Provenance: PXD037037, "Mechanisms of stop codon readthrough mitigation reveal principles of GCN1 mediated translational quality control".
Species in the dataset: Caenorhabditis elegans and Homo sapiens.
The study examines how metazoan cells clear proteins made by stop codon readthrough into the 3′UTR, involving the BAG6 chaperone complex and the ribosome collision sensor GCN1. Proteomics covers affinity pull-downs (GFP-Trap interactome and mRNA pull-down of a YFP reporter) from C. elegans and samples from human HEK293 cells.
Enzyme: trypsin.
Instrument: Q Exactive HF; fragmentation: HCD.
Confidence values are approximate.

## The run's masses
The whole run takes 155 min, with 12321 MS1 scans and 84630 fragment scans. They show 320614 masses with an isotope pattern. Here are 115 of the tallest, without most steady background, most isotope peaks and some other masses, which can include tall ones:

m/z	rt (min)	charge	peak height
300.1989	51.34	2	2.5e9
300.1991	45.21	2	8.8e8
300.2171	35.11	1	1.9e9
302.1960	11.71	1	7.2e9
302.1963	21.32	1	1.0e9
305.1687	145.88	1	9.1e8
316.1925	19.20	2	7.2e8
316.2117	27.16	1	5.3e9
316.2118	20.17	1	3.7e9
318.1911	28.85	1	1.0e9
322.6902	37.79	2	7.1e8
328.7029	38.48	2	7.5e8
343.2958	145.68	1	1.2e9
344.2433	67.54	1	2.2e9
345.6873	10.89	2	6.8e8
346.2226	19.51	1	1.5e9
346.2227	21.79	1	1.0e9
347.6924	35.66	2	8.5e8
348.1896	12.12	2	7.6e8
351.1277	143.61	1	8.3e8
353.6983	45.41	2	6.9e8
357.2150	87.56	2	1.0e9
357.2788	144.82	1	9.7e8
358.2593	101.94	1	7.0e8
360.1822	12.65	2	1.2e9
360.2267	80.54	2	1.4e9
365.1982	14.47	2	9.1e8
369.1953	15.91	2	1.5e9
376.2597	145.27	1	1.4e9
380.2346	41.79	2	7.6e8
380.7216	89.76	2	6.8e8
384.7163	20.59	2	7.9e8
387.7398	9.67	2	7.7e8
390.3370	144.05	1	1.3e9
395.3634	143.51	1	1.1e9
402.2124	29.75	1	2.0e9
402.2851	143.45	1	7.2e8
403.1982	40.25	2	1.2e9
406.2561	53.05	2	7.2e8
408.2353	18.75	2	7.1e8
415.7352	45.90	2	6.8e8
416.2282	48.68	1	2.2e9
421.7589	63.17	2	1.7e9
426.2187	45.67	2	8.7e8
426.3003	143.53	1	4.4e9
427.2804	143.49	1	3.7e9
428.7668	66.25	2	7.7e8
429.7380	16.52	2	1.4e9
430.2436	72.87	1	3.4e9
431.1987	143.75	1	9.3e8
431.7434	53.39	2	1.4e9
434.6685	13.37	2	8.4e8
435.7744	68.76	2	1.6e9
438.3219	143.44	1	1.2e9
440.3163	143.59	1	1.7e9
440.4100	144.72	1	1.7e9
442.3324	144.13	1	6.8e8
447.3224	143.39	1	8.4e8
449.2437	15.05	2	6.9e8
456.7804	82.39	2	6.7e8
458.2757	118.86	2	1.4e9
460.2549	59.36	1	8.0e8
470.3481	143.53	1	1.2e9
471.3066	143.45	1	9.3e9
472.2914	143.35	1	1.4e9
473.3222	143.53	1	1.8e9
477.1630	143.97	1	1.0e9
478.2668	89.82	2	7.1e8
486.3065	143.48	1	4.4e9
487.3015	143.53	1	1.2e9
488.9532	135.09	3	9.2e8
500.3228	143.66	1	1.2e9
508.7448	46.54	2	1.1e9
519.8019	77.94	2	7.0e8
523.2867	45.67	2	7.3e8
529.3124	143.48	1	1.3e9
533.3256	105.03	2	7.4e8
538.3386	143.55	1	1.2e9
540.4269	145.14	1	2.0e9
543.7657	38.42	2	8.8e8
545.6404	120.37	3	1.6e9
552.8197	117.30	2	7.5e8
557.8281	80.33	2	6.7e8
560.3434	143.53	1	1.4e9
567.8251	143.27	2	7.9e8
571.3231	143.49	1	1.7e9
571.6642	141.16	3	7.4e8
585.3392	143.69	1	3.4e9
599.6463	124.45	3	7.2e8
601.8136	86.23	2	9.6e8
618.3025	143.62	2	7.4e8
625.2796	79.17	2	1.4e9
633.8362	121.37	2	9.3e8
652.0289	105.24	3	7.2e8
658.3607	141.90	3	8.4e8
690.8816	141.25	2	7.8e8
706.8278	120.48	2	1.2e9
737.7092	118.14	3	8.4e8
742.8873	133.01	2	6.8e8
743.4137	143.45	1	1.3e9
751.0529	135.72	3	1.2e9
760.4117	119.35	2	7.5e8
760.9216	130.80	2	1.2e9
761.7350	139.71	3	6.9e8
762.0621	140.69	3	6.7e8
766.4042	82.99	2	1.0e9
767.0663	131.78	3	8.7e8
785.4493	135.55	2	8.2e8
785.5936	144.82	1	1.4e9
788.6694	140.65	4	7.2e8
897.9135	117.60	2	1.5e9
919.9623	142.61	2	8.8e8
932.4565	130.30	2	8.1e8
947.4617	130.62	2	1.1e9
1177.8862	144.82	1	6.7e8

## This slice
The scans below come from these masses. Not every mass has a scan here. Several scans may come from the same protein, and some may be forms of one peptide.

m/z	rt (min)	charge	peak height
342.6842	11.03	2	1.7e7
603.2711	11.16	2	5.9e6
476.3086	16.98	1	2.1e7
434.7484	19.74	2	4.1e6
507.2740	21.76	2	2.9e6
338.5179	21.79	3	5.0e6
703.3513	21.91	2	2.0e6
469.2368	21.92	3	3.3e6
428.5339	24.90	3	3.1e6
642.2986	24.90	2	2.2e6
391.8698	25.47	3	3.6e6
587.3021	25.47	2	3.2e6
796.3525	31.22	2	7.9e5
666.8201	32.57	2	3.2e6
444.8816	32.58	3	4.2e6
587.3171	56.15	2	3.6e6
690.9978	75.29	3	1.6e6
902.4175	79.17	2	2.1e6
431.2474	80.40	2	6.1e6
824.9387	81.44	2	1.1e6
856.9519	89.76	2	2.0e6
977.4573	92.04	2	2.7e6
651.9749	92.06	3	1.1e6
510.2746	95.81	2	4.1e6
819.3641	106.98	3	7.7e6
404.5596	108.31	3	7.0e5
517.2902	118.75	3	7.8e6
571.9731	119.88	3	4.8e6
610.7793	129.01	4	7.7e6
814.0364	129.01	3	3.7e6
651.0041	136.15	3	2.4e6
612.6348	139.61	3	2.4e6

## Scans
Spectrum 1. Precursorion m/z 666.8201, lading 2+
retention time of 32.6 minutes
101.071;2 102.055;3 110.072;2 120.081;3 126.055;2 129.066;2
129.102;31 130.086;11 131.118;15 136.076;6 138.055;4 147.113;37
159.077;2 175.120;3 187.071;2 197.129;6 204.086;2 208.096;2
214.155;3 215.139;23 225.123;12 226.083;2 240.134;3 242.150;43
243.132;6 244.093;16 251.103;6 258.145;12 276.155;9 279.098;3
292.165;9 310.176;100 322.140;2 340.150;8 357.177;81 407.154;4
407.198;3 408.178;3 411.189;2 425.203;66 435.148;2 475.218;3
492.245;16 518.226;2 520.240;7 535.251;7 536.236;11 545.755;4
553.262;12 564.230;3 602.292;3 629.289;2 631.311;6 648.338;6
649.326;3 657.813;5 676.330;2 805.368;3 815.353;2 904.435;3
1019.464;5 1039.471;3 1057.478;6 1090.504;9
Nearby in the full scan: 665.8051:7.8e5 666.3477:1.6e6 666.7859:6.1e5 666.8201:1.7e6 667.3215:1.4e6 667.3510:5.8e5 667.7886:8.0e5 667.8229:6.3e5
Best hit: ELADVEREDEK - very high
Source protein: Structural maintenance of chromosomes protein 3 (smc-3, B2FDA8)
Peak assignments:
147.113 y1
276.155 y2
676.330 y5
805.368 y6
904.435 y7
1019.464 y8
1090.504 y9
545.755 y9^2+
602.292 y10^2+
243.132 b2
1057.478 b9
129.102 y1-H2O
130.086 y1-NH3
258.145 y2-H2O
225.123 b2-H2O
411.189 b4-H2O
1039.471 b9-H2O
520.240 b9-H2O^2+
102.055 a1
215.139 a2
657.813 parent-H2O^2+

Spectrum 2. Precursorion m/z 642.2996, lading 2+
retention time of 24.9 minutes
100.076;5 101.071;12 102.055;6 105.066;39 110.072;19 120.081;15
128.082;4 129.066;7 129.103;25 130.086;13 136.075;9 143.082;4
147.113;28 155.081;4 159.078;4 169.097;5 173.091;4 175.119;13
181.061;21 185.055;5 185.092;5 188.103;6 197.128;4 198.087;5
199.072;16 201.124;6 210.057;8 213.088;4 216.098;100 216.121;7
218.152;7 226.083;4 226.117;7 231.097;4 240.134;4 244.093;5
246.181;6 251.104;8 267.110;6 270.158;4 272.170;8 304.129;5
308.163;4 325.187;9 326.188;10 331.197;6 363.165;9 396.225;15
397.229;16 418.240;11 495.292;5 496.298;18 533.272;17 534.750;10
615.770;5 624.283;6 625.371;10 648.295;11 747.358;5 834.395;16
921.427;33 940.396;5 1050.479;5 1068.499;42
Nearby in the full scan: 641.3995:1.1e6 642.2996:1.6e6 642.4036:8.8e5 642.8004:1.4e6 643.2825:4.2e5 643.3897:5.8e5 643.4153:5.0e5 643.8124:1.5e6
Best hit: SQFSSVDDRDK - very high
Source protein: Structural maintenance of chromosomes protein 3 (smc-3, B2FDA8)
Peak assignments:
147.113 y1
418.240 y3
533.272 y4
648.295 y5
747.358 y6
834.395 y7
921.427 y8
1068.499 y9
534.750 y9^2+
216.098 b2
363.165 b3
129.103 y1-H2O
130.086 y1-NH3
1050.479 y9-H2O
198.087 b2-H2O
199.072 b2-NH3
188.103 a2
101.071 Q immonium
120.081 F immonium

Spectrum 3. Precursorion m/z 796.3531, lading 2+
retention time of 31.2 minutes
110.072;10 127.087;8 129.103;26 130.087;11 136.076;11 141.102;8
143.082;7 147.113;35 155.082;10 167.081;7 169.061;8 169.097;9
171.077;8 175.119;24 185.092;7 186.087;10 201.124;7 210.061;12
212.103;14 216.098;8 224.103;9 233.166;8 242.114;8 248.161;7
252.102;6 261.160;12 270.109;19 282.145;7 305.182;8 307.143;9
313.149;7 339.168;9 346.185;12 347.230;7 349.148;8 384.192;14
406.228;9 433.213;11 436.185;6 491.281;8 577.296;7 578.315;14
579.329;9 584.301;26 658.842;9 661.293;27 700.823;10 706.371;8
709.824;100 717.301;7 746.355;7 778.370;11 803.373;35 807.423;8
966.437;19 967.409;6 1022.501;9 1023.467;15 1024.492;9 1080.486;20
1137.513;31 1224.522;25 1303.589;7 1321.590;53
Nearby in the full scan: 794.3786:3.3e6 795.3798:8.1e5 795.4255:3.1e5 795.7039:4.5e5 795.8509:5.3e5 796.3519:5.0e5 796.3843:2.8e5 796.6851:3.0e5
Best hit: DGPPSGGGYGGGGAASGNR with an M+1 precursor - very high
Source protein: RNA-binding protein FUS (fust-1, Q18265)
Peak assignments:
175.119 y1
346.185 y3
433.213 y4
746.355 y9
803.373 y10
966.437 y11
1023.467 y12
1080.486 y13
1137.513 y14
1224.522 y15
1321.590 y16
661.293 y16^2+
709.824 y17^2+
270.109 b3
1303.589 y16-H2O
700.823 y17-H2O^2+
252.102 b3-H2O
349.148 b4-H2O
436.185 b5-H2O
242.114 a3
127.087 internal GP-CO
143.082 internal AA
155.082 internal GP
167.081 internal PS-H2O
185.092 internal PS
186.087 internal GGA
216.098 internal ASG
282.145 internal PPS
339.168 internal GPPS
136.076 Y immonium

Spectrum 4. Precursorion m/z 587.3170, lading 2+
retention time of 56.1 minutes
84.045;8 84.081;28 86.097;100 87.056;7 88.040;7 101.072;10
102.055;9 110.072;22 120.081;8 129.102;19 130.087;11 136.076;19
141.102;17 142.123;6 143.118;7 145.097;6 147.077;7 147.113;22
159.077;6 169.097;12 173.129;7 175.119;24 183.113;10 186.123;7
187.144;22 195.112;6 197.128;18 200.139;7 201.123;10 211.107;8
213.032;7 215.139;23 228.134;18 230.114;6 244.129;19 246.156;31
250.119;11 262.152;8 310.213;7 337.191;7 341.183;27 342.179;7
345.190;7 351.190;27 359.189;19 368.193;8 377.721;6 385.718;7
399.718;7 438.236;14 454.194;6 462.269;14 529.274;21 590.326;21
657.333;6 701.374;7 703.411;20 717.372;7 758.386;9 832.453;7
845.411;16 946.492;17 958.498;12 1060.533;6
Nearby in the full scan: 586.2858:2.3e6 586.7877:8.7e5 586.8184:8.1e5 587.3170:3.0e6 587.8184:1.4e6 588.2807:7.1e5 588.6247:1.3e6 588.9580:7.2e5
Best hit: LNNEIQSISR - very high
Source protein: Structural maintenance of chromosomes protein 3 (smc-3, B2FDA8)
Peak assignments:
175.119 y1
262.152 y2
462.269 y4
590.326 y5
703.411 y6
832.453 y7
946.492 y8
1060.533 y9
228.134 b2
342.179 b3
211.107 b2-NH3
454.194 b4-NH3
200.139 a2
84.045 E-H2O immonium
86.097 L/I immonium
87.056 N immonium
101.072 Q immonium
102.055 E immonium

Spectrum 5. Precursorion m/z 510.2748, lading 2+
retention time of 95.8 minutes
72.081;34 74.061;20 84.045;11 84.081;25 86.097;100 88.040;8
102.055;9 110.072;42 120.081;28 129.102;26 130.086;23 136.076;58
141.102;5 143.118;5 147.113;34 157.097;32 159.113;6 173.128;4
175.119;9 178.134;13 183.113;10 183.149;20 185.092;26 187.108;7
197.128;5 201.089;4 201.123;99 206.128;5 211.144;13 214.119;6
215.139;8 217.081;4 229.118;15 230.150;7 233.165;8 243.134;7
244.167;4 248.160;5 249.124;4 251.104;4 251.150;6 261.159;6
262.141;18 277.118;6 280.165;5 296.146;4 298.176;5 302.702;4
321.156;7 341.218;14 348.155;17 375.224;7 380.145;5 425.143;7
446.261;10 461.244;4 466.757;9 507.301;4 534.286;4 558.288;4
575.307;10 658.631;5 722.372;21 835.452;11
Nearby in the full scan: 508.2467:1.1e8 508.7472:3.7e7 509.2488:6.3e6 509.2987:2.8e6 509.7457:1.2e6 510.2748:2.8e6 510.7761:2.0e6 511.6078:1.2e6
Best hit: SPLFEAIDK - very high
Source protein: Dauer abnormal formation protein 25 (daf-25, Q9N3Q8)
Peak assignments:
147.113 y1
262.141 y2
375.224 y3
446.261 y4
575.307 y5
722.372 y6
835.452 y7
466.757 y8^2+
185.092 b2
298.176 b3
129.102 y1-H2O
130.086 y1-NH3
280.165 b3-H2O
157.097 a2
348.155 internal FEA
84.045 E-H2O immonium
84.081 K-NH3 immonium
86.097 L/I immonium
88.040 D immonium
102.055 E immonium
120.081 F immonium

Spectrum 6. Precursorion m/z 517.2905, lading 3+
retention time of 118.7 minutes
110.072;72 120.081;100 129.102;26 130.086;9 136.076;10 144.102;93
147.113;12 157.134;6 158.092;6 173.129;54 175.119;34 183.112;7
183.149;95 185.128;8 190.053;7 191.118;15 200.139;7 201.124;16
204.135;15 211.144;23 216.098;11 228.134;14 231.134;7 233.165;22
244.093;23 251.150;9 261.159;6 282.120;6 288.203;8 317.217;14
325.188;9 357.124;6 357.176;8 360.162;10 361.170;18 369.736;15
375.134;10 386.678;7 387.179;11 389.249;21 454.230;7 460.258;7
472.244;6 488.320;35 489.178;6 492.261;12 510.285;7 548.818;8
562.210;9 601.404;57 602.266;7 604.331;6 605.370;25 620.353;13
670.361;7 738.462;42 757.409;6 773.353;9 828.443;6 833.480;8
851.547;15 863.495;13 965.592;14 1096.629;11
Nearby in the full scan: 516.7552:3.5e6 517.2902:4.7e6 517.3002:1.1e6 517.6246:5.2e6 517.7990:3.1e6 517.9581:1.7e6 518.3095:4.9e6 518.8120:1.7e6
Best hit: PLNEMNLHLVTIR - very high
Source protein: Transmembrane protein 98 (CELE_K10C3.4, O45665)
Peak assignments:
175.119 y1
288.203 y2
389.249 y3
488.320 y4
601.404 y5
738.462 y6
369.736 y6^2+
851.547 y7
965.592 y8
1096.629 y9
548.818 y9^2+
670.361 y11^2+
211.144 b2
325.188 b3
454.230 b4
158.092 y1-NH3
604.331 y10-H2O^2+
183.149 a2
173.129 internal VT-CO
183.112 internal VT-H2O
200.139 internal LN-CO
201.124 internal VT
216.098 internal NE-CO
228.134 internal LN
244.093 internal NE
251.150 internal LH
357.124 internal NEM-H2O
357.176 internal LNE
375.134 internal NEM
489.178 internal NEMN
110.072 H immonium

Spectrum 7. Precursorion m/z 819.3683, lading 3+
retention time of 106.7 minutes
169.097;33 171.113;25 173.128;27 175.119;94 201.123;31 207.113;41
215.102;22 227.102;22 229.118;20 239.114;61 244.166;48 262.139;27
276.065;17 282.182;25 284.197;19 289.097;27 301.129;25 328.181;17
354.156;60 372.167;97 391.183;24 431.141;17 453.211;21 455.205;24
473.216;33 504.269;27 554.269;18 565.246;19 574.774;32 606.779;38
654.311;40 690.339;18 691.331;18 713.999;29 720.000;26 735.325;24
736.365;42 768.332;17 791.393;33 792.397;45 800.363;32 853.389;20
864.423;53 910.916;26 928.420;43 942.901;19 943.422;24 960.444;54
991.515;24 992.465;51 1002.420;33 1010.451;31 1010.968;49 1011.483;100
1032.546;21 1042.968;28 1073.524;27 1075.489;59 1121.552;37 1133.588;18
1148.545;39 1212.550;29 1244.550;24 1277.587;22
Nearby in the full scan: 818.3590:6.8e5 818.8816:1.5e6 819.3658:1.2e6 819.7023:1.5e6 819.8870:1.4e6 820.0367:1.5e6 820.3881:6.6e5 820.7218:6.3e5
Best hit: AYHTVDEADLEHFQSLM[Oxidation]YDR - very high
Source protein: Glucosidase 2 subunit beta (CELE_ZK1307.8, G5EC87)
Peak assignments:
175.119 y1
453.211 y3
800.363 y6
928.420 y7
1075.489 y8
1212.550 y9
606.779 y9^2+
942.901 y15^2+
1042.968 y17^2+
372.167 b3
473.216 b4
1002.420 b9
1244.550 b11
736.365 y6-CH4SO
864.423 y7-CH4SO
1148.545 y9-CH4SO
1277.587 y10-CH4SO
910.916 y15-CH4SO^2+
1010.968 y17-CH4SO^2+
354.156 b3-H2O
455.205 b4-H2O
554.269 b5-H2O
207.113 a2
431.141 internal DEAD

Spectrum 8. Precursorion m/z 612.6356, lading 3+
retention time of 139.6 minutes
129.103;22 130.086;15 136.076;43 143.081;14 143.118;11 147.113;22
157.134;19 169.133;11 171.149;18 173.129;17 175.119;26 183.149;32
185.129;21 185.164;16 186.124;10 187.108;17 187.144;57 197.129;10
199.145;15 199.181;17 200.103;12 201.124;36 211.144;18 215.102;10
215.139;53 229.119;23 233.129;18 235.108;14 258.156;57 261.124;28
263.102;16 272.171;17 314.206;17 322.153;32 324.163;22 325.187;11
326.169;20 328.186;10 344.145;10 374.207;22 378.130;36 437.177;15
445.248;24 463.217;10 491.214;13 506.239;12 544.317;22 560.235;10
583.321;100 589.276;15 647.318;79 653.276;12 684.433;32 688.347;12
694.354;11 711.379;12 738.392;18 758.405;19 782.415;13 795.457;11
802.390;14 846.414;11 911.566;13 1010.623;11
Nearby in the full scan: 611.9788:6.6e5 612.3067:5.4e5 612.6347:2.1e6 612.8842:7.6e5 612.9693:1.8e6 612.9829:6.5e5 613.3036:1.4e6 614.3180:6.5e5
Best hit: FDDLVESLAAQPIDM[Oxidation]R - very high
Source protein: Transmembrane protein 98 (CELE_K10C3.4, O45665)
Peak assignments:
175.119 y1
322.153 y2
437.177 y3
647.318 y5
324.163 y5^2+
846.414 y7
263.102 b2
378.130 b3
491.214 b4
258.156 y2-CH4SO
583.321 y5-CH4SO
711.379 y6-CH4SO
782.415 y7-CH4SO
235.108 a2
463.217 a4

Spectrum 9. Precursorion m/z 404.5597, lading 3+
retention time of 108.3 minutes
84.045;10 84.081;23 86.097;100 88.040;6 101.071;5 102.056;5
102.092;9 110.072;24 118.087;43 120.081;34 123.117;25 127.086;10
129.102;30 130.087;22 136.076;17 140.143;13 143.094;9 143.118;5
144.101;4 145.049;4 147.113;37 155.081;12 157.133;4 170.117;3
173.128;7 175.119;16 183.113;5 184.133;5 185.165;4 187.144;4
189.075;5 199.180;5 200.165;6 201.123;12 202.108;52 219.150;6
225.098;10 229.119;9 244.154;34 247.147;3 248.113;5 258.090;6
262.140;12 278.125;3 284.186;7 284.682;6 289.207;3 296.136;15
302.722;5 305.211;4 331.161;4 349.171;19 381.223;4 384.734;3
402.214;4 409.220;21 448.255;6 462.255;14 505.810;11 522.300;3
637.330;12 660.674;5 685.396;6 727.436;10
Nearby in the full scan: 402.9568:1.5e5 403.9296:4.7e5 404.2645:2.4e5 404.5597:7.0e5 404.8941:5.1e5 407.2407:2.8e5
Best hit: HSALIDILSDK - very high
Source protein: DRBM domain-containing protein (rde-4, G5EBF5)
Peak assignments:
147.113 y1
262.140 y2
349.171 y3
462.255 y4
225.098 b2
296.136 b3
409.220 b4
522.300 b5
637.330 b6
129.102 y1-H2O
130.087 y1-NH3
331.161 y3-H2O
278.125 b3-H2O
381.223 a4
84.081 K-NH3 immonium
86.097 L/I immonium
88.040 D immonium
110.072 H immonium

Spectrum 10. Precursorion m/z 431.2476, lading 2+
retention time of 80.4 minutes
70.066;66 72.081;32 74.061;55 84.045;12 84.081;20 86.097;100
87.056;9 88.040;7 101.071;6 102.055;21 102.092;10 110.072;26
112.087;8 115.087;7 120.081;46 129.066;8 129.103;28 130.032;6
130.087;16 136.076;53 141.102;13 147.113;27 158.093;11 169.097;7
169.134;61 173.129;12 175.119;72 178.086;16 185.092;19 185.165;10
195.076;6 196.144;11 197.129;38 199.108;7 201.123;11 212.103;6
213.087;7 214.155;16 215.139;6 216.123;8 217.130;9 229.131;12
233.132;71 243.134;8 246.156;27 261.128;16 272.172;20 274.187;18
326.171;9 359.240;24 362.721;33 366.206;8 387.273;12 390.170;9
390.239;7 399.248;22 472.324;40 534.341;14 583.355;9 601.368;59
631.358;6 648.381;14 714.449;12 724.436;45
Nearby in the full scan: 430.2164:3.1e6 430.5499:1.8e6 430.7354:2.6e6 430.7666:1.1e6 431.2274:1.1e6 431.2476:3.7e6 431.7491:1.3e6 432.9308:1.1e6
Best hit: M[Oxidation]LELLAR - very high
Source protein: Vacuolar protein sorting-associated protein 29 (vps-29, Q86D99)
Peak assignments:
175.119 y1
246.156 y2
359.240 y3
472.324 y4
601.368 y5
714.449 y6
261.128 b2
390.170 b3
158.093 y1-NH3
229.131 y2-NH3
583.355 y5-H2O
197.129 b2-CH4SO
326.171 b3-CH4SO
233.132 a2
399.248 parent-CH4SO^2+
84.045 E-H2O immonium
86.097 L/I immonium
102.055 E immonium
112.087 R-NH3 immonium

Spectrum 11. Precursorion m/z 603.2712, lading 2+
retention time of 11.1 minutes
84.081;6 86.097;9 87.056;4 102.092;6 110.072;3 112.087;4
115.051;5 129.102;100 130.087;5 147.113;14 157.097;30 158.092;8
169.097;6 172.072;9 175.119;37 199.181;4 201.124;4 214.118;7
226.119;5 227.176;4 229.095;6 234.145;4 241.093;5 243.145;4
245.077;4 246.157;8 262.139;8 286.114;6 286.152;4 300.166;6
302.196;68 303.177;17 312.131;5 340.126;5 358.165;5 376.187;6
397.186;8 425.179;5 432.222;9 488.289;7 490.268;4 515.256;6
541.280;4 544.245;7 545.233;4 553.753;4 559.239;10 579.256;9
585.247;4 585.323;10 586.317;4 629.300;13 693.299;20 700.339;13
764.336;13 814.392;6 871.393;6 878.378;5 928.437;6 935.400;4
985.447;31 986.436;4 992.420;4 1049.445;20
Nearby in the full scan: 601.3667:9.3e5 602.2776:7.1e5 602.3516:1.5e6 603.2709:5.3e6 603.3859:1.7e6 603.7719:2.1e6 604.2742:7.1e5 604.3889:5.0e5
Best hit: GVGGGNANM[Oxidation]EQR - very high
Source protein: RNA-binding protein FUS (fust-1, Q18265)
Peak assignments:
175.119 y1
303.177 y2
432.222 y3
579.256 y4
693.299 y5
764.336 y6
878.378 y7
935.400 y8
992.420 y9
1049.445 y10
157.097 b2
214.118 b3
158.092 y1-NH3
286.152 y2-NH3
515.256 y4-CH4SO
629.300 y5-CH4SO
700.339 y6-CH4SO
985.447 y10-CH4SO
425.179 b6-NH3
129.102 a2
115.051 internal GG
172.072 internal GN
229.095 internal GGN
286.114 internal GGGN
87.056 N immonium
112.087 R-NH3 immonium

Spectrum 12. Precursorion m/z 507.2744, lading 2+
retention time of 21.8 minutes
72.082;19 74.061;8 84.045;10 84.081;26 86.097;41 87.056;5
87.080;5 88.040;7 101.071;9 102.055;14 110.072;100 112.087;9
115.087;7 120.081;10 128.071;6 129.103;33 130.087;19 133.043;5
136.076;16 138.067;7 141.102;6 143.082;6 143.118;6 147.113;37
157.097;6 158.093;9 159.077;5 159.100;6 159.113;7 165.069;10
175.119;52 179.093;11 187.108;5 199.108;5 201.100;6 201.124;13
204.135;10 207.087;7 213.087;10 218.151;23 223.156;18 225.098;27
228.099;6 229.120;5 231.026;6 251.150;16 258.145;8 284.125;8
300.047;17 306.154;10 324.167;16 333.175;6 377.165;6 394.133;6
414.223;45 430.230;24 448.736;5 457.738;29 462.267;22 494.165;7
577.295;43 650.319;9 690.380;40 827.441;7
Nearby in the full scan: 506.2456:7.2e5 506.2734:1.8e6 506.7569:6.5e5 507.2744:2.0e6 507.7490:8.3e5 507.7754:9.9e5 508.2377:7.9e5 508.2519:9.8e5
Best hit: VSHIDSVTR - very high
Source protein: Structural maintenance of chromosomes protein 3 (smc-3, B2FDA8)
Peak assignments:
175.119 y1
462.267 y4
577.295 y5
690.380 y6
827.441 y7
414.223 y7^2+
457.738 y8^2+
187.108 b2
324.167 b3
158.093 y1-NH3
448.736 y8-H2O^2+
306.154 b3-H2O
159.113 a2
201.124 internal VT
207.087 internal SH-H2O
223.156 internal HI-CO
225.098 internal SH
229.120 internal ID
251.150 internal HI
72.082 V immonium
74.061 T immonium
86.097 L/I immonium
88.040 D immonium
110.072 H immonium
112.087 R-NH3 immonium

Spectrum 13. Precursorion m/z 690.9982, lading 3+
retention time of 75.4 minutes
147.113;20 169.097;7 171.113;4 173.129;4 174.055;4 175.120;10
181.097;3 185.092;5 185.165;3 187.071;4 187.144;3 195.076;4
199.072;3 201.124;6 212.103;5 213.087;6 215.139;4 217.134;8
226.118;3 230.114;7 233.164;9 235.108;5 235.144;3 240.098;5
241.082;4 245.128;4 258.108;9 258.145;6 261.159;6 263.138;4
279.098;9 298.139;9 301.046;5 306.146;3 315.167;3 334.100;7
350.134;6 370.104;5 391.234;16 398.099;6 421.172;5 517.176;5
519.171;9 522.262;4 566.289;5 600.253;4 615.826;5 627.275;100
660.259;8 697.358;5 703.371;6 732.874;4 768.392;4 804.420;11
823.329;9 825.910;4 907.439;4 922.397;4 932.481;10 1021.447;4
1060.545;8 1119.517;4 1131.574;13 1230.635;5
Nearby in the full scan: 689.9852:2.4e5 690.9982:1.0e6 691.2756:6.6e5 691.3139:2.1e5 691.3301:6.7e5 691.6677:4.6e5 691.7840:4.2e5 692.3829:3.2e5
Best hit: QEYDAAYVAQQTAAREEK - very high
Source protein: Structural maintenance of chromosomes protein 3 (smc-3, B2FDA8)
Peak assignments:
147.113 y1
703.371 y6
804.420 y7
932.481 y8
1060.545 y9
1131.574 y10
566.289 y10^2+
1230.635 y11
615.826 y11^2+
697.358 y12^2+
732.874 y13^2+
768.392 y14^2+
825.910 y15^2+
907.439 y16^2+
258.108 b2
421.172 b3
258.145 y2-H2O
522.262 y9-NH3^2+
240.098 b2-H2O
241.082 b2-NH3
519.171 b4-NH3
660.259 b6-H2O
823.329 b7-H2O
922.397 b8-H2O
230.114 a2
306.146 internal AAY
350.134 internal YDA

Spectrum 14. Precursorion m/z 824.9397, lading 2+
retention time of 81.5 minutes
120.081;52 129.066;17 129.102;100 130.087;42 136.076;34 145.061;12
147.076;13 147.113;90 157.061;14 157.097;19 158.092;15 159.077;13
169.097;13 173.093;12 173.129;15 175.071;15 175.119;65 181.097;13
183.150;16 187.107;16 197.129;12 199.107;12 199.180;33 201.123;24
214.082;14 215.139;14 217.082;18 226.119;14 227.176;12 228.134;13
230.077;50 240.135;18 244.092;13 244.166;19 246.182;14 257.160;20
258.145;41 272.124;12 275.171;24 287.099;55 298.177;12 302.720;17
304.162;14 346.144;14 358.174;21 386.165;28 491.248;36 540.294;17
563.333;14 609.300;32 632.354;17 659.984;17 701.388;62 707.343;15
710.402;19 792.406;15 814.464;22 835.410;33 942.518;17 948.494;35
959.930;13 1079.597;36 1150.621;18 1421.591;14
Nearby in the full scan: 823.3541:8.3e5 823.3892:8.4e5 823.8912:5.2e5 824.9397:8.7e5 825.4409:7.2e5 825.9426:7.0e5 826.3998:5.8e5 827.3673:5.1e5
Best hit: NN[Deamidated]GVLAHQLPISEQK - moderate; else N[Deamidated]NGVLAHQLPISEQK - very low
Source protein: ER membrane protein complex subunit 1 (emc-1, H2L0C0)
Peak assignments for the first candidate:
147.113 y1
275.171 y2
491.248 y4
701.388 y6
814.464 y7
942.518 y8
1079.597 y9
540.294 y9^2+
1150.621 y10
632.354 y11^2+
710.402 y13^2+
230.077 b2
287.099 b3
386.165 b4
707.343 b7
835.410 b8
948.494 b9
129.102 y1-H2O
130.087 y1-NH3
257.160 y2-H2O
258.145 y2-NH3
358.174 a4
157.097 internal GV
173.129 internal IS-CO
201.123 internal IS
217.082 internal SE
272.124 internal N[Deamidated]GV
298.177 internal PIS

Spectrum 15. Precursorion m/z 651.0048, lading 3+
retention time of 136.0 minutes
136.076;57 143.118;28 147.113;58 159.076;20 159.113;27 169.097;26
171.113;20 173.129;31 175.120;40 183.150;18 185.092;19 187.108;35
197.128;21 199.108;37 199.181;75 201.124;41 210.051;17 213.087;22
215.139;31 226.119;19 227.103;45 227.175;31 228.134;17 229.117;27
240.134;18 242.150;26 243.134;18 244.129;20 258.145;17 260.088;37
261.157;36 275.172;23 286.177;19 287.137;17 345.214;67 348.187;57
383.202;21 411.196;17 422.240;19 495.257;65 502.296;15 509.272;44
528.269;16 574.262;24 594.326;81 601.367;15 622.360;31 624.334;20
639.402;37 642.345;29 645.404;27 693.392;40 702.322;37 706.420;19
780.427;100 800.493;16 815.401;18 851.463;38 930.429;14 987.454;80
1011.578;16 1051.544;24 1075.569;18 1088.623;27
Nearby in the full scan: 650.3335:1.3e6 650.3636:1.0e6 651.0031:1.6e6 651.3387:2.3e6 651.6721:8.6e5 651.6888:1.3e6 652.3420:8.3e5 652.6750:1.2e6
Best hit: TTAHYQLDGLASVVFSNK - very high
Source protein: ER membrane protein complex subunit 1 (emc-1, H2L0C0)
Peak assignments:
147.113 y1
261.157 y2
348.187 y3
495.257 y4
594.326 y5
693.392 y6
780.427 y7
851.463 y8
411.196 b4
574.262 b5
702.322 b6
815.401 b7
930.429 b8
987.454 b9
244.129 y2-NH3
185.092 b2-H2O
383.202 a4
240.134 internal ASV-H2O
242.150 internal GLA
258.145 internal ASV
286.177 internal SVV
136.076 Y immonium

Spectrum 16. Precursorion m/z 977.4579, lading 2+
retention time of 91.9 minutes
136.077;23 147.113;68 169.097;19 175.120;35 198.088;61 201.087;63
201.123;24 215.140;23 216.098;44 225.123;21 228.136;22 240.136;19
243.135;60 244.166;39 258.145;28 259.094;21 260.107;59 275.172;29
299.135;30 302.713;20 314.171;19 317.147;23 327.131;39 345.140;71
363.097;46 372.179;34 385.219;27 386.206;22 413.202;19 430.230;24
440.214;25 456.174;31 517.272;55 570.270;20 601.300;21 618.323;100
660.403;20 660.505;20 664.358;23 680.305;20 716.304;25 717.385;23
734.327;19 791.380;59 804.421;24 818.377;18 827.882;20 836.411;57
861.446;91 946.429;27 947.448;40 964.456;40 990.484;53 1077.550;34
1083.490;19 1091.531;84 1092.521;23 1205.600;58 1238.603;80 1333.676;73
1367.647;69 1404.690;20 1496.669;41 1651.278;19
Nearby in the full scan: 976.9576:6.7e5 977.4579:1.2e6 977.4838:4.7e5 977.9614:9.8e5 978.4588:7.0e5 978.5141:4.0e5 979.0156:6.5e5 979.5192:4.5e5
Best hit: GSAELEEFTEGSVTNQQK - very high
Source protein: Phosphate transporter (pitr-3, Q17455)
Peak assignments:
147.113 y1
275.172 y2
517.272 y4
618.323 y5
717.385 y6
804.421 y7
861.446 y8
990.484 y9
1091.531 y10
1238.603 y11
1367.647 y12
1496.669 y13
216.098 b3
345.140 b4
716.304 b7
258.145 y2-NH3
385.219 y3-H2O
386.206 y3-NH3
601.300 y5-NH3
198.088 b3-H2O
327.131 b4-H2O
440.214 b5-H2O
946.429 b9-H2O
317.147 a4
201.087 internal AE
201.123 internal VT
215.140 internal EL-CO
225.123 internal EL-H2O
243.135 internal EL
259.094 internal EE
314.171 internal AEL
372.179 internal ELE

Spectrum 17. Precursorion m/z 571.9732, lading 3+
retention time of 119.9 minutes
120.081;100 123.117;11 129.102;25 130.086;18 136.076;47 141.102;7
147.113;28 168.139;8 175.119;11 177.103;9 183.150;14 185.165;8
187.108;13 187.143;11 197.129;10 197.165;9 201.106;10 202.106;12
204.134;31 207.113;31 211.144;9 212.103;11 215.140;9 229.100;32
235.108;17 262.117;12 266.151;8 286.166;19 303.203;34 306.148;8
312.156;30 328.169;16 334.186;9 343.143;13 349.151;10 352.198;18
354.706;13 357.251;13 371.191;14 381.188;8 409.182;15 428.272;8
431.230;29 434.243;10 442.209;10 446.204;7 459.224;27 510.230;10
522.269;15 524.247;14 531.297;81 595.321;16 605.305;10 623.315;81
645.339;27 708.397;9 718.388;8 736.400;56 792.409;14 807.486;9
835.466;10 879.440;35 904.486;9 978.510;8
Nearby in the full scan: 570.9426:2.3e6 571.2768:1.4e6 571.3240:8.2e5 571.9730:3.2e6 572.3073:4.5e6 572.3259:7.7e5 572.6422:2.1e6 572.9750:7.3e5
Best hit: LTHN[Deamidated]GVIVSFNPMVGK - high
Source protein: ER membrane protein complex subunit 1 (emc-1, H2L0C0)
Peak assignments:
147.113 y1
204.134 y2
303.203 y3
434.243 y4
531.297 y5
266.151 y5^2+
645.339 y6
792.409 y7
879.440 y8
978.510 y9
215.140 b2
352.198 b3
524.247 b5
623.315 b6
736.400 b7
835.466 b8
129.102 y1-H2O
130.086 y1-NH3
187.108 y2-NH3
197.129 b2-H2O
334.186 b3-H2O
605.305 b6-H2O
718.388 b7-H2O
904.486 b9-H2O
187.143 a2
595.321 a6
201.106 internal PM-CO
207.113 internal SF-CO
212.103 internal NP
229.100 internal PM
235.108 internal SF
262.117 internal FN
328.169 internal PMV
343.143 internal NPM
349.151 internal SFN
409.182 internal HN[Deamidated]GV
442.209 internal NPMV
446.204 internal SFNP
120.081 F immonium

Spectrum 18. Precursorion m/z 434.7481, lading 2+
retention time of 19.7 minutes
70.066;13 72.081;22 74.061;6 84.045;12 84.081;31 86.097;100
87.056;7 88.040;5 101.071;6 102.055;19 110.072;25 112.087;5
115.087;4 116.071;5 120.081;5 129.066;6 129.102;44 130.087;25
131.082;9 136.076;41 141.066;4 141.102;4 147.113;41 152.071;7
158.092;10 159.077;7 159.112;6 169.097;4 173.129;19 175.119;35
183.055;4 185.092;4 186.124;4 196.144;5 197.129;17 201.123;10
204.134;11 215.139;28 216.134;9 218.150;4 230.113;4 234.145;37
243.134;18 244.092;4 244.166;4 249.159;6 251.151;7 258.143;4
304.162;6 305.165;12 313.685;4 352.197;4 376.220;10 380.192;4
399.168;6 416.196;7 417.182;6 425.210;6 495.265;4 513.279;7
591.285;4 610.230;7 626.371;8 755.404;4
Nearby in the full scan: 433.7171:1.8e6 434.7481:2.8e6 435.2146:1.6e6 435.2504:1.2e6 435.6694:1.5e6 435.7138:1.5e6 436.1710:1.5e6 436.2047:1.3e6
Best hit: LELHTQK - high
Source protein: Structural maintenance of chromosomes protein 3 (smc-3, B2FDA8)
Peak assignments:
147.113 y1
376.220 y3
513.279 y4
313.685 y5^2+
755.404 y6
243.134 b2
129.102 y1-H2O
130.087 y1-NH3
258.143 y2-NH3
495.265 y4-H2O
215.139 a2
352.197 internal LHT
380.192 internal ELH
74.061 T immonium
84.045 E-H2O immonium
84.081 K-NH3 immonium
86.097 L/I immonium
101.071 Q immonium
102.055 E immonium
110.072 H immonium

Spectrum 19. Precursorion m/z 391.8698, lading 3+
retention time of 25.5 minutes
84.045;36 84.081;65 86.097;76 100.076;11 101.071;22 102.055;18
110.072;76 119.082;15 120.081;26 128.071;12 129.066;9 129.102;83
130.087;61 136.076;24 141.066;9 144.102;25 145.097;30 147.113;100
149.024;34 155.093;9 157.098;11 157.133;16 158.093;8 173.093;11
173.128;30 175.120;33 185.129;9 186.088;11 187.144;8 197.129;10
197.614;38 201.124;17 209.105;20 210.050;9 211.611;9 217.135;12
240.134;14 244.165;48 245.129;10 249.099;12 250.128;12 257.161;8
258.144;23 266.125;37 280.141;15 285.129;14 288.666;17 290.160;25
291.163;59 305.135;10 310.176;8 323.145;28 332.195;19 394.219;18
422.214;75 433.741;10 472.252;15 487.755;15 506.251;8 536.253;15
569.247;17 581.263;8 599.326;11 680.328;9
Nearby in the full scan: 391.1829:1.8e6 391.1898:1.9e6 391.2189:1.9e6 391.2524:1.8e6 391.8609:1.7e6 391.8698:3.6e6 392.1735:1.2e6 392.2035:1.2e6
Best hit: TAAHLVSM[Oxidation]AEK - high
Source protein: Transmembrane protein 98 (CELE_K10C3.4, O45665)
Peak assignments:
147.113 y1
581.263 y5
680.328 y6
173.093 b2
129.102 y1-H2O
130.087 y1-NH3
258.144 y2-H2O
145.097 a2
280.141 internal AAH
84.045 E-H2O immonium
84.081 K-NH3 immonium
86.097 L/I immonium
102.055 E immonium
110.072 H immonium

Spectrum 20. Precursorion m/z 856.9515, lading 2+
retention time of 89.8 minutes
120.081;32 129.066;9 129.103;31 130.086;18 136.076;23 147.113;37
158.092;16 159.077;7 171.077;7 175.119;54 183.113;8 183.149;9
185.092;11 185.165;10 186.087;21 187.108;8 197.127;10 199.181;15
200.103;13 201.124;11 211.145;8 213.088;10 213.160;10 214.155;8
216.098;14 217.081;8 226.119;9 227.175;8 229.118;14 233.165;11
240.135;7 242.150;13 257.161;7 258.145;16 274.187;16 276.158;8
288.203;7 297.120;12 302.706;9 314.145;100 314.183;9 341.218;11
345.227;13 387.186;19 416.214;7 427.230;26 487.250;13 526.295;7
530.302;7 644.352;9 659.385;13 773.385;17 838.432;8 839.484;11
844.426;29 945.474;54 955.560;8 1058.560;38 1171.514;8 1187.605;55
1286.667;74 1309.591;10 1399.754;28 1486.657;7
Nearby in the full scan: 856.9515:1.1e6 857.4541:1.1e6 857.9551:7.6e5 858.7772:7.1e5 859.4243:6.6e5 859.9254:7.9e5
Best hit: NAQIVEITAENGAQVR - very high
Source protein: ER membrane protein complex subunit 1 (emc-1, H2L0C0)
Peak assignments:
175.119 y1
274.187 y2
530.302 y5
644.352 y6
773.385 y7
844.426 y8
945.474 y9
1058.560 y10
1187.605 y11
1286.667 y12
1399.754 y13
186.087 b2
314.145 b3
427.230 b4
526.295 b5
257.161 y2-NH3
297.120 b3-NH3
158.092 a2
129.066 internal GA
185.165 internal IV-CO
200.103 internal AQ
201.124 internal VE-CO
213.160 internal IV
214.155 internal QI-CO
229.118 internal VE
242.150 internal QI
341.218 internal QIV

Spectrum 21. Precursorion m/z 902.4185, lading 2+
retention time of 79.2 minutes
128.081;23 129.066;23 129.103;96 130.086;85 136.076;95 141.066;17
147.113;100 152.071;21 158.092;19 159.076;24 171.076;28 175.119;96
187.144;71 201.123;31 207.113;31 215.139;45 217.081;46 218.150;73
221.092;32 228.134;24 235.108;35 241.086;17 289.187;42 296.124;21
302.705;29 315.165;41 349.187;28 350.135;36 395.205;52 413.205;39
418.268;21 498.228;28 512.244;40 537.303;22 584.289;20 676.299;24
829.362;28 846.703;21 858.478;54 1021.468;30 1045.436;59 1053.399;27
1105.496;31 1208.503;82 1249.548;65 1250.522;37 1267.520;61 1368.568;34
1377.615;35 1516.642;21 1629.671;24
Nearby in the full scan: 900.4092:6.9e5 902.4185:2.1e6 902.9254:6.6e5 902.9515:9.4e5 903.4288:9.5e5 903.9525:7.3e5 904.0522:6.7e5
Best hit: TIDENRYEMDTFAAK - very high
Source protein: Structural maintenance of chromosomes protein 3 (smc-3, B2FDA8)
Peak assignments:
147.113 y1
218.150 y2
289.187 y3
537.303 y5
215.139 b2
1021.468 b8
1267.520 b10
1368.568 b11
829.362 b14^2+
129.103 y1-H2O
130.086 y1-NH3
201.123 y2-NH3
187.144 a2
136.076 Y immonium

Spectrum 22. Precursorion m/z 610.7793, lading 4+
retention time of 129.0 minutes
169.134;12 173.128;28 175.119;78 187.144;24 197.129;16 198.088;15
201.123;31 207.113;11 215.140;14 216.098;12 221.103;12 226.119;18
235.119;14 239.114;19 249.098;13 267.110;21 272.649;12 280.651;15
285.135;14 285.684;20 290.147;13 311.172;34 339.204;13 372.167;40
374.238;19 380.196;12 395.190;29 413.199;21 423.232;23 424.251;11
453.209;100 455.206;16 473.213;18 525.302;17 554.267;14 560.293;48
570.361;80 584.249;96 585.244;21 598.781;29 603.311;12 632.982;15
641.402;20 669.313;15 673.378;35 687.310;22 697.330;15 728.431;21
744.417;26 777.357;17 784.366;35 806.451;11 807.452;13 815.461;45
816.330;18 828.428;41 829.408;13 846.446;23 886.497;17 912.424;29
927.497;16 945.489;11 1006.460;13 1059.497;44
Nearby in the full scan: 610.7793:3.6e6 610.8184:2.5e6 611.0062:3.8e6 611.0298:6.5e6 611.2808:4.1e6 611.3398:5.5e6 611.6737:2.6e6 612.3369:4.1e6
Relative to scan 7, this peptide measures about 15.99 Da lighter. Recurring here: that scan's b3, b4, y1 and y3. Moved by the same mass, divided by the ion's charge: scan 7's y6 to 784.366, y7 to 912.424, y8 to 1059.497, y9^2+ to 598.781.
Best hit: AYHTVDEADLEHFQSLMYDR - very high
Source protein: Glucosidase 2 subunit beta (CELE_ZK1307.8, G5EC87)
Peak assignments:
175.119 y1
290.147 y2
453.209 y3
584.249 y4
697.330 y5
784.366 y6
912.424 y7
1059.497 y8
598.781 y9^2+
777.357 y12^2+
372.167 b3
473.213 b4
687.310 b6
455.206 b4-H2O
554.267 b5-H2O
207.113 a2
380.196 internal LEH

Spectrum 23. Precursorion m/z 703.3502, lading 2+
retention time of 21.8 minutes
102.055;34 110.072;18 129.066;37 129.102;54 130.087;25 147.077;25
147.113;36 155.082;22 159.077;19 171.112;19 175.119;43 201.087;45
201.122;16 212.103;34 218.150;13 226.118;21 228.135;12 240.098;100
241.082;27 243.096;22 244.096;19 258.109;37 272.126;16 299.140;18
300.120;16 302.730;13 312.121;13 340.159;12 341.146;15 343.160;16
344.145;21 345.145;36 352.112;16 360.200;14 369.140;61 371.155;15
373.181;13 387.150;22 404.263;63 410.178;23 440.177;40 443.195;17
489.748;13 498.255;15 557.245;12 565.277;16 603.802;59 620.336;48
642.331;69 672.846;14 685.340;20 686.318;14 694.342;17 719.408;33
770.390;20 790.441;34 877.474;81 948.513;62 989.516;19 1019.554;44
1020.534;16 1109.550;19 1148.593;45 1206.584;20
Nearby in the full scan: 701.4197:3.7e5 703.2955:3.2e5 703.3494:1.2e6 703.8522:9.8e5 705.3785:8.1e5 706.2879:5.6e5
Best hit: EQEAASAVTDTRK - very high
Source protein: CDK-activating kinase assembly factor MAT1 (mnat-1, O17245)
Peak assignments:
147.113 y1
404.263 y3
620.336 y5
719.408 y6
790.441 y7
877.474 y8
948.513 y9
1019.554 y10
1148.593 y11
258.109 b2
387.150 b3
129.102 y1-H2O
130.087 y1-NH3
240.098 b2-H2O
241.082 b2-NH3
369.140 b3-H2O
440.177 b4-H2O
102.055 a1
694.342 parent-H2O^2+
159.077 internal AS
171.112 internal AV
201.087 internal EA
201.122 internal VT
272.126 internal EAA
373.181 internal DTR

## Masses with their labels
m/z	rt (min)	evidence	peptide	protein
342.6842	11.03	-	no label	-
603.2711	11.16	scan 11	GVGGGNANM[Oxidation]EQR	fust-1
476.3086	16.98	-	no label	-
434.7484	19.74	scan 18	LELHTQK	smc-3
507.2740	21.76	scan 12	VSHIDSVTR	smc-3
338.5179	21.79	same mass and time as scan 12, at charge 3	VSHIDSVTR	smc-3
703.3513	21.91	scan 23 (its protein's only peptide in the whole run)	EQEAASAVTDTRK	mnat-1 (rests on one peptide)
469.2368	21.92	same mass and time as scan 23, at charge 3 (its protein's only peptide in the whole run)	EQEAASAVTDTRK	mnat-1 (rests on one peptide)
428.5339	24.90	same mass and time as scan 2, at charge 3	SQFSSVDDRDK	smc-3
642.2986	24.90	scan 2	SQFSSVDDRDK	smc-3
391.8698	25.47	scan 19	TAAHLVSM[Oxidation]AEK	Transmembrane protein 98 (O45665)
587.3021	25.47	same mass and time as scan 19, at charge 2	TAAHLVSM[Oxidation]AEK	Transmembrane protein 98 (O45665)
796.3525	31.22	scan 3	DGPPSGGGYGGGGAASGNR with an M+1 precursor	fust-1
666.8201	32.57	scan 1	ELADVEREDEK	smc-3
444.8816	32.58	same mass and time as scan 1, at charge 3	ELADVEREDEK	smc-3
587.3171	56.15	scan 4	LNNEIQSISR	smc-3
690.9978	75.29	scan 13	QEYDAAYVAQQTAAREEK	smc-3
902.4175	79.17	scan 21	TIDENRYEMDTFAAK	smc-3
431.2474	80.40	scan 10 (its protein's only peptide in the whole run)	M[Oxidation]LELLAR	vps-29 (rests on one peptide)
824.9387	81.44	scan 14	NN[Deamidated]GVLAHQLPISEQK (site uncertain)	emc-1
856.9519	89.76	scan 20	NAQIVEITAENGAQVR	emc-1
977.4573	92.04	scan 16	GSAELEEFTEGSVTNQQK	pitr-3
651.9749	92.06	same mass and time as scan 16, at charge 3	GSAELEEFTEGSVTNQQK	pitr-3
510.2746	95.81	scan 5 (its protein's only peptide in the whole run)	SPLFEAIDK	daf-25 (rests on one peptide)
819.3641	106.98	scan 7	AYHTVDEADLEHFQSLM[Oxidation]YDR	Glucosidase 2 subunit beta (G5EC87)
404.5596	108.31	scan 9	HSALIDILSDK	rde-4
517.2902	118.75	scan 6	PLNEMNLHLVTIR	Transmembrane protein 98 (O45665)
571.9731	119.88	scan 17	LTHN[Deamidated]GVIVSFNPMVGK	emc-1
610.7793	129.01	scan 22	AYHTVDEADLEHFQSLMYDR	Glucosidase 2 subunit beta (G5EC87)
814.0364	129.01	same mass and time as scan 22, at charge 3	AYHTVDEADLEHFQSLMYDR	Glucosidase 2 subunit beta (G5EC87)
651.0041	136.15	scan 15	TTAHYQLDGLASVVFSNK	emc-1
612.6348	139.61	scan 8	FDDLVESLAAQPIDM[Oxidation]R	Transmembrane protein 98 (O45665)

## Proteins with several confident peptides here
- Scans 1, 2, 4, 12, 13, 18 and 21: 7 peptides of Structural maintenance of chromosomes protein 3 (smc-3, B2FDA8). These scans cover residues 384-394, 420-455, 461-478, 681-687 and 1239-1247 of its 1261 residues.
- Scans 3 and 11: 2 peptides of RNA-binding protein FUS (fust-1, Q18265). These scans cover residues 171-189 and 385-396 of its 448 residues.
- Scans 6, 8 and 19: 3 peptides of Transmembrane protein 98 (CELE_K10C3.4, O45665). These scans cover residues 134-149 and 183-206 of its 370 residues.
- Scans 14, 15, 17 and 20: 4 peptides of ER membrane protein complex subunit 1 (emc-1, H2L0C0). These scans cover residues 111-125, 269-284 and 535-568 of its 946 residues.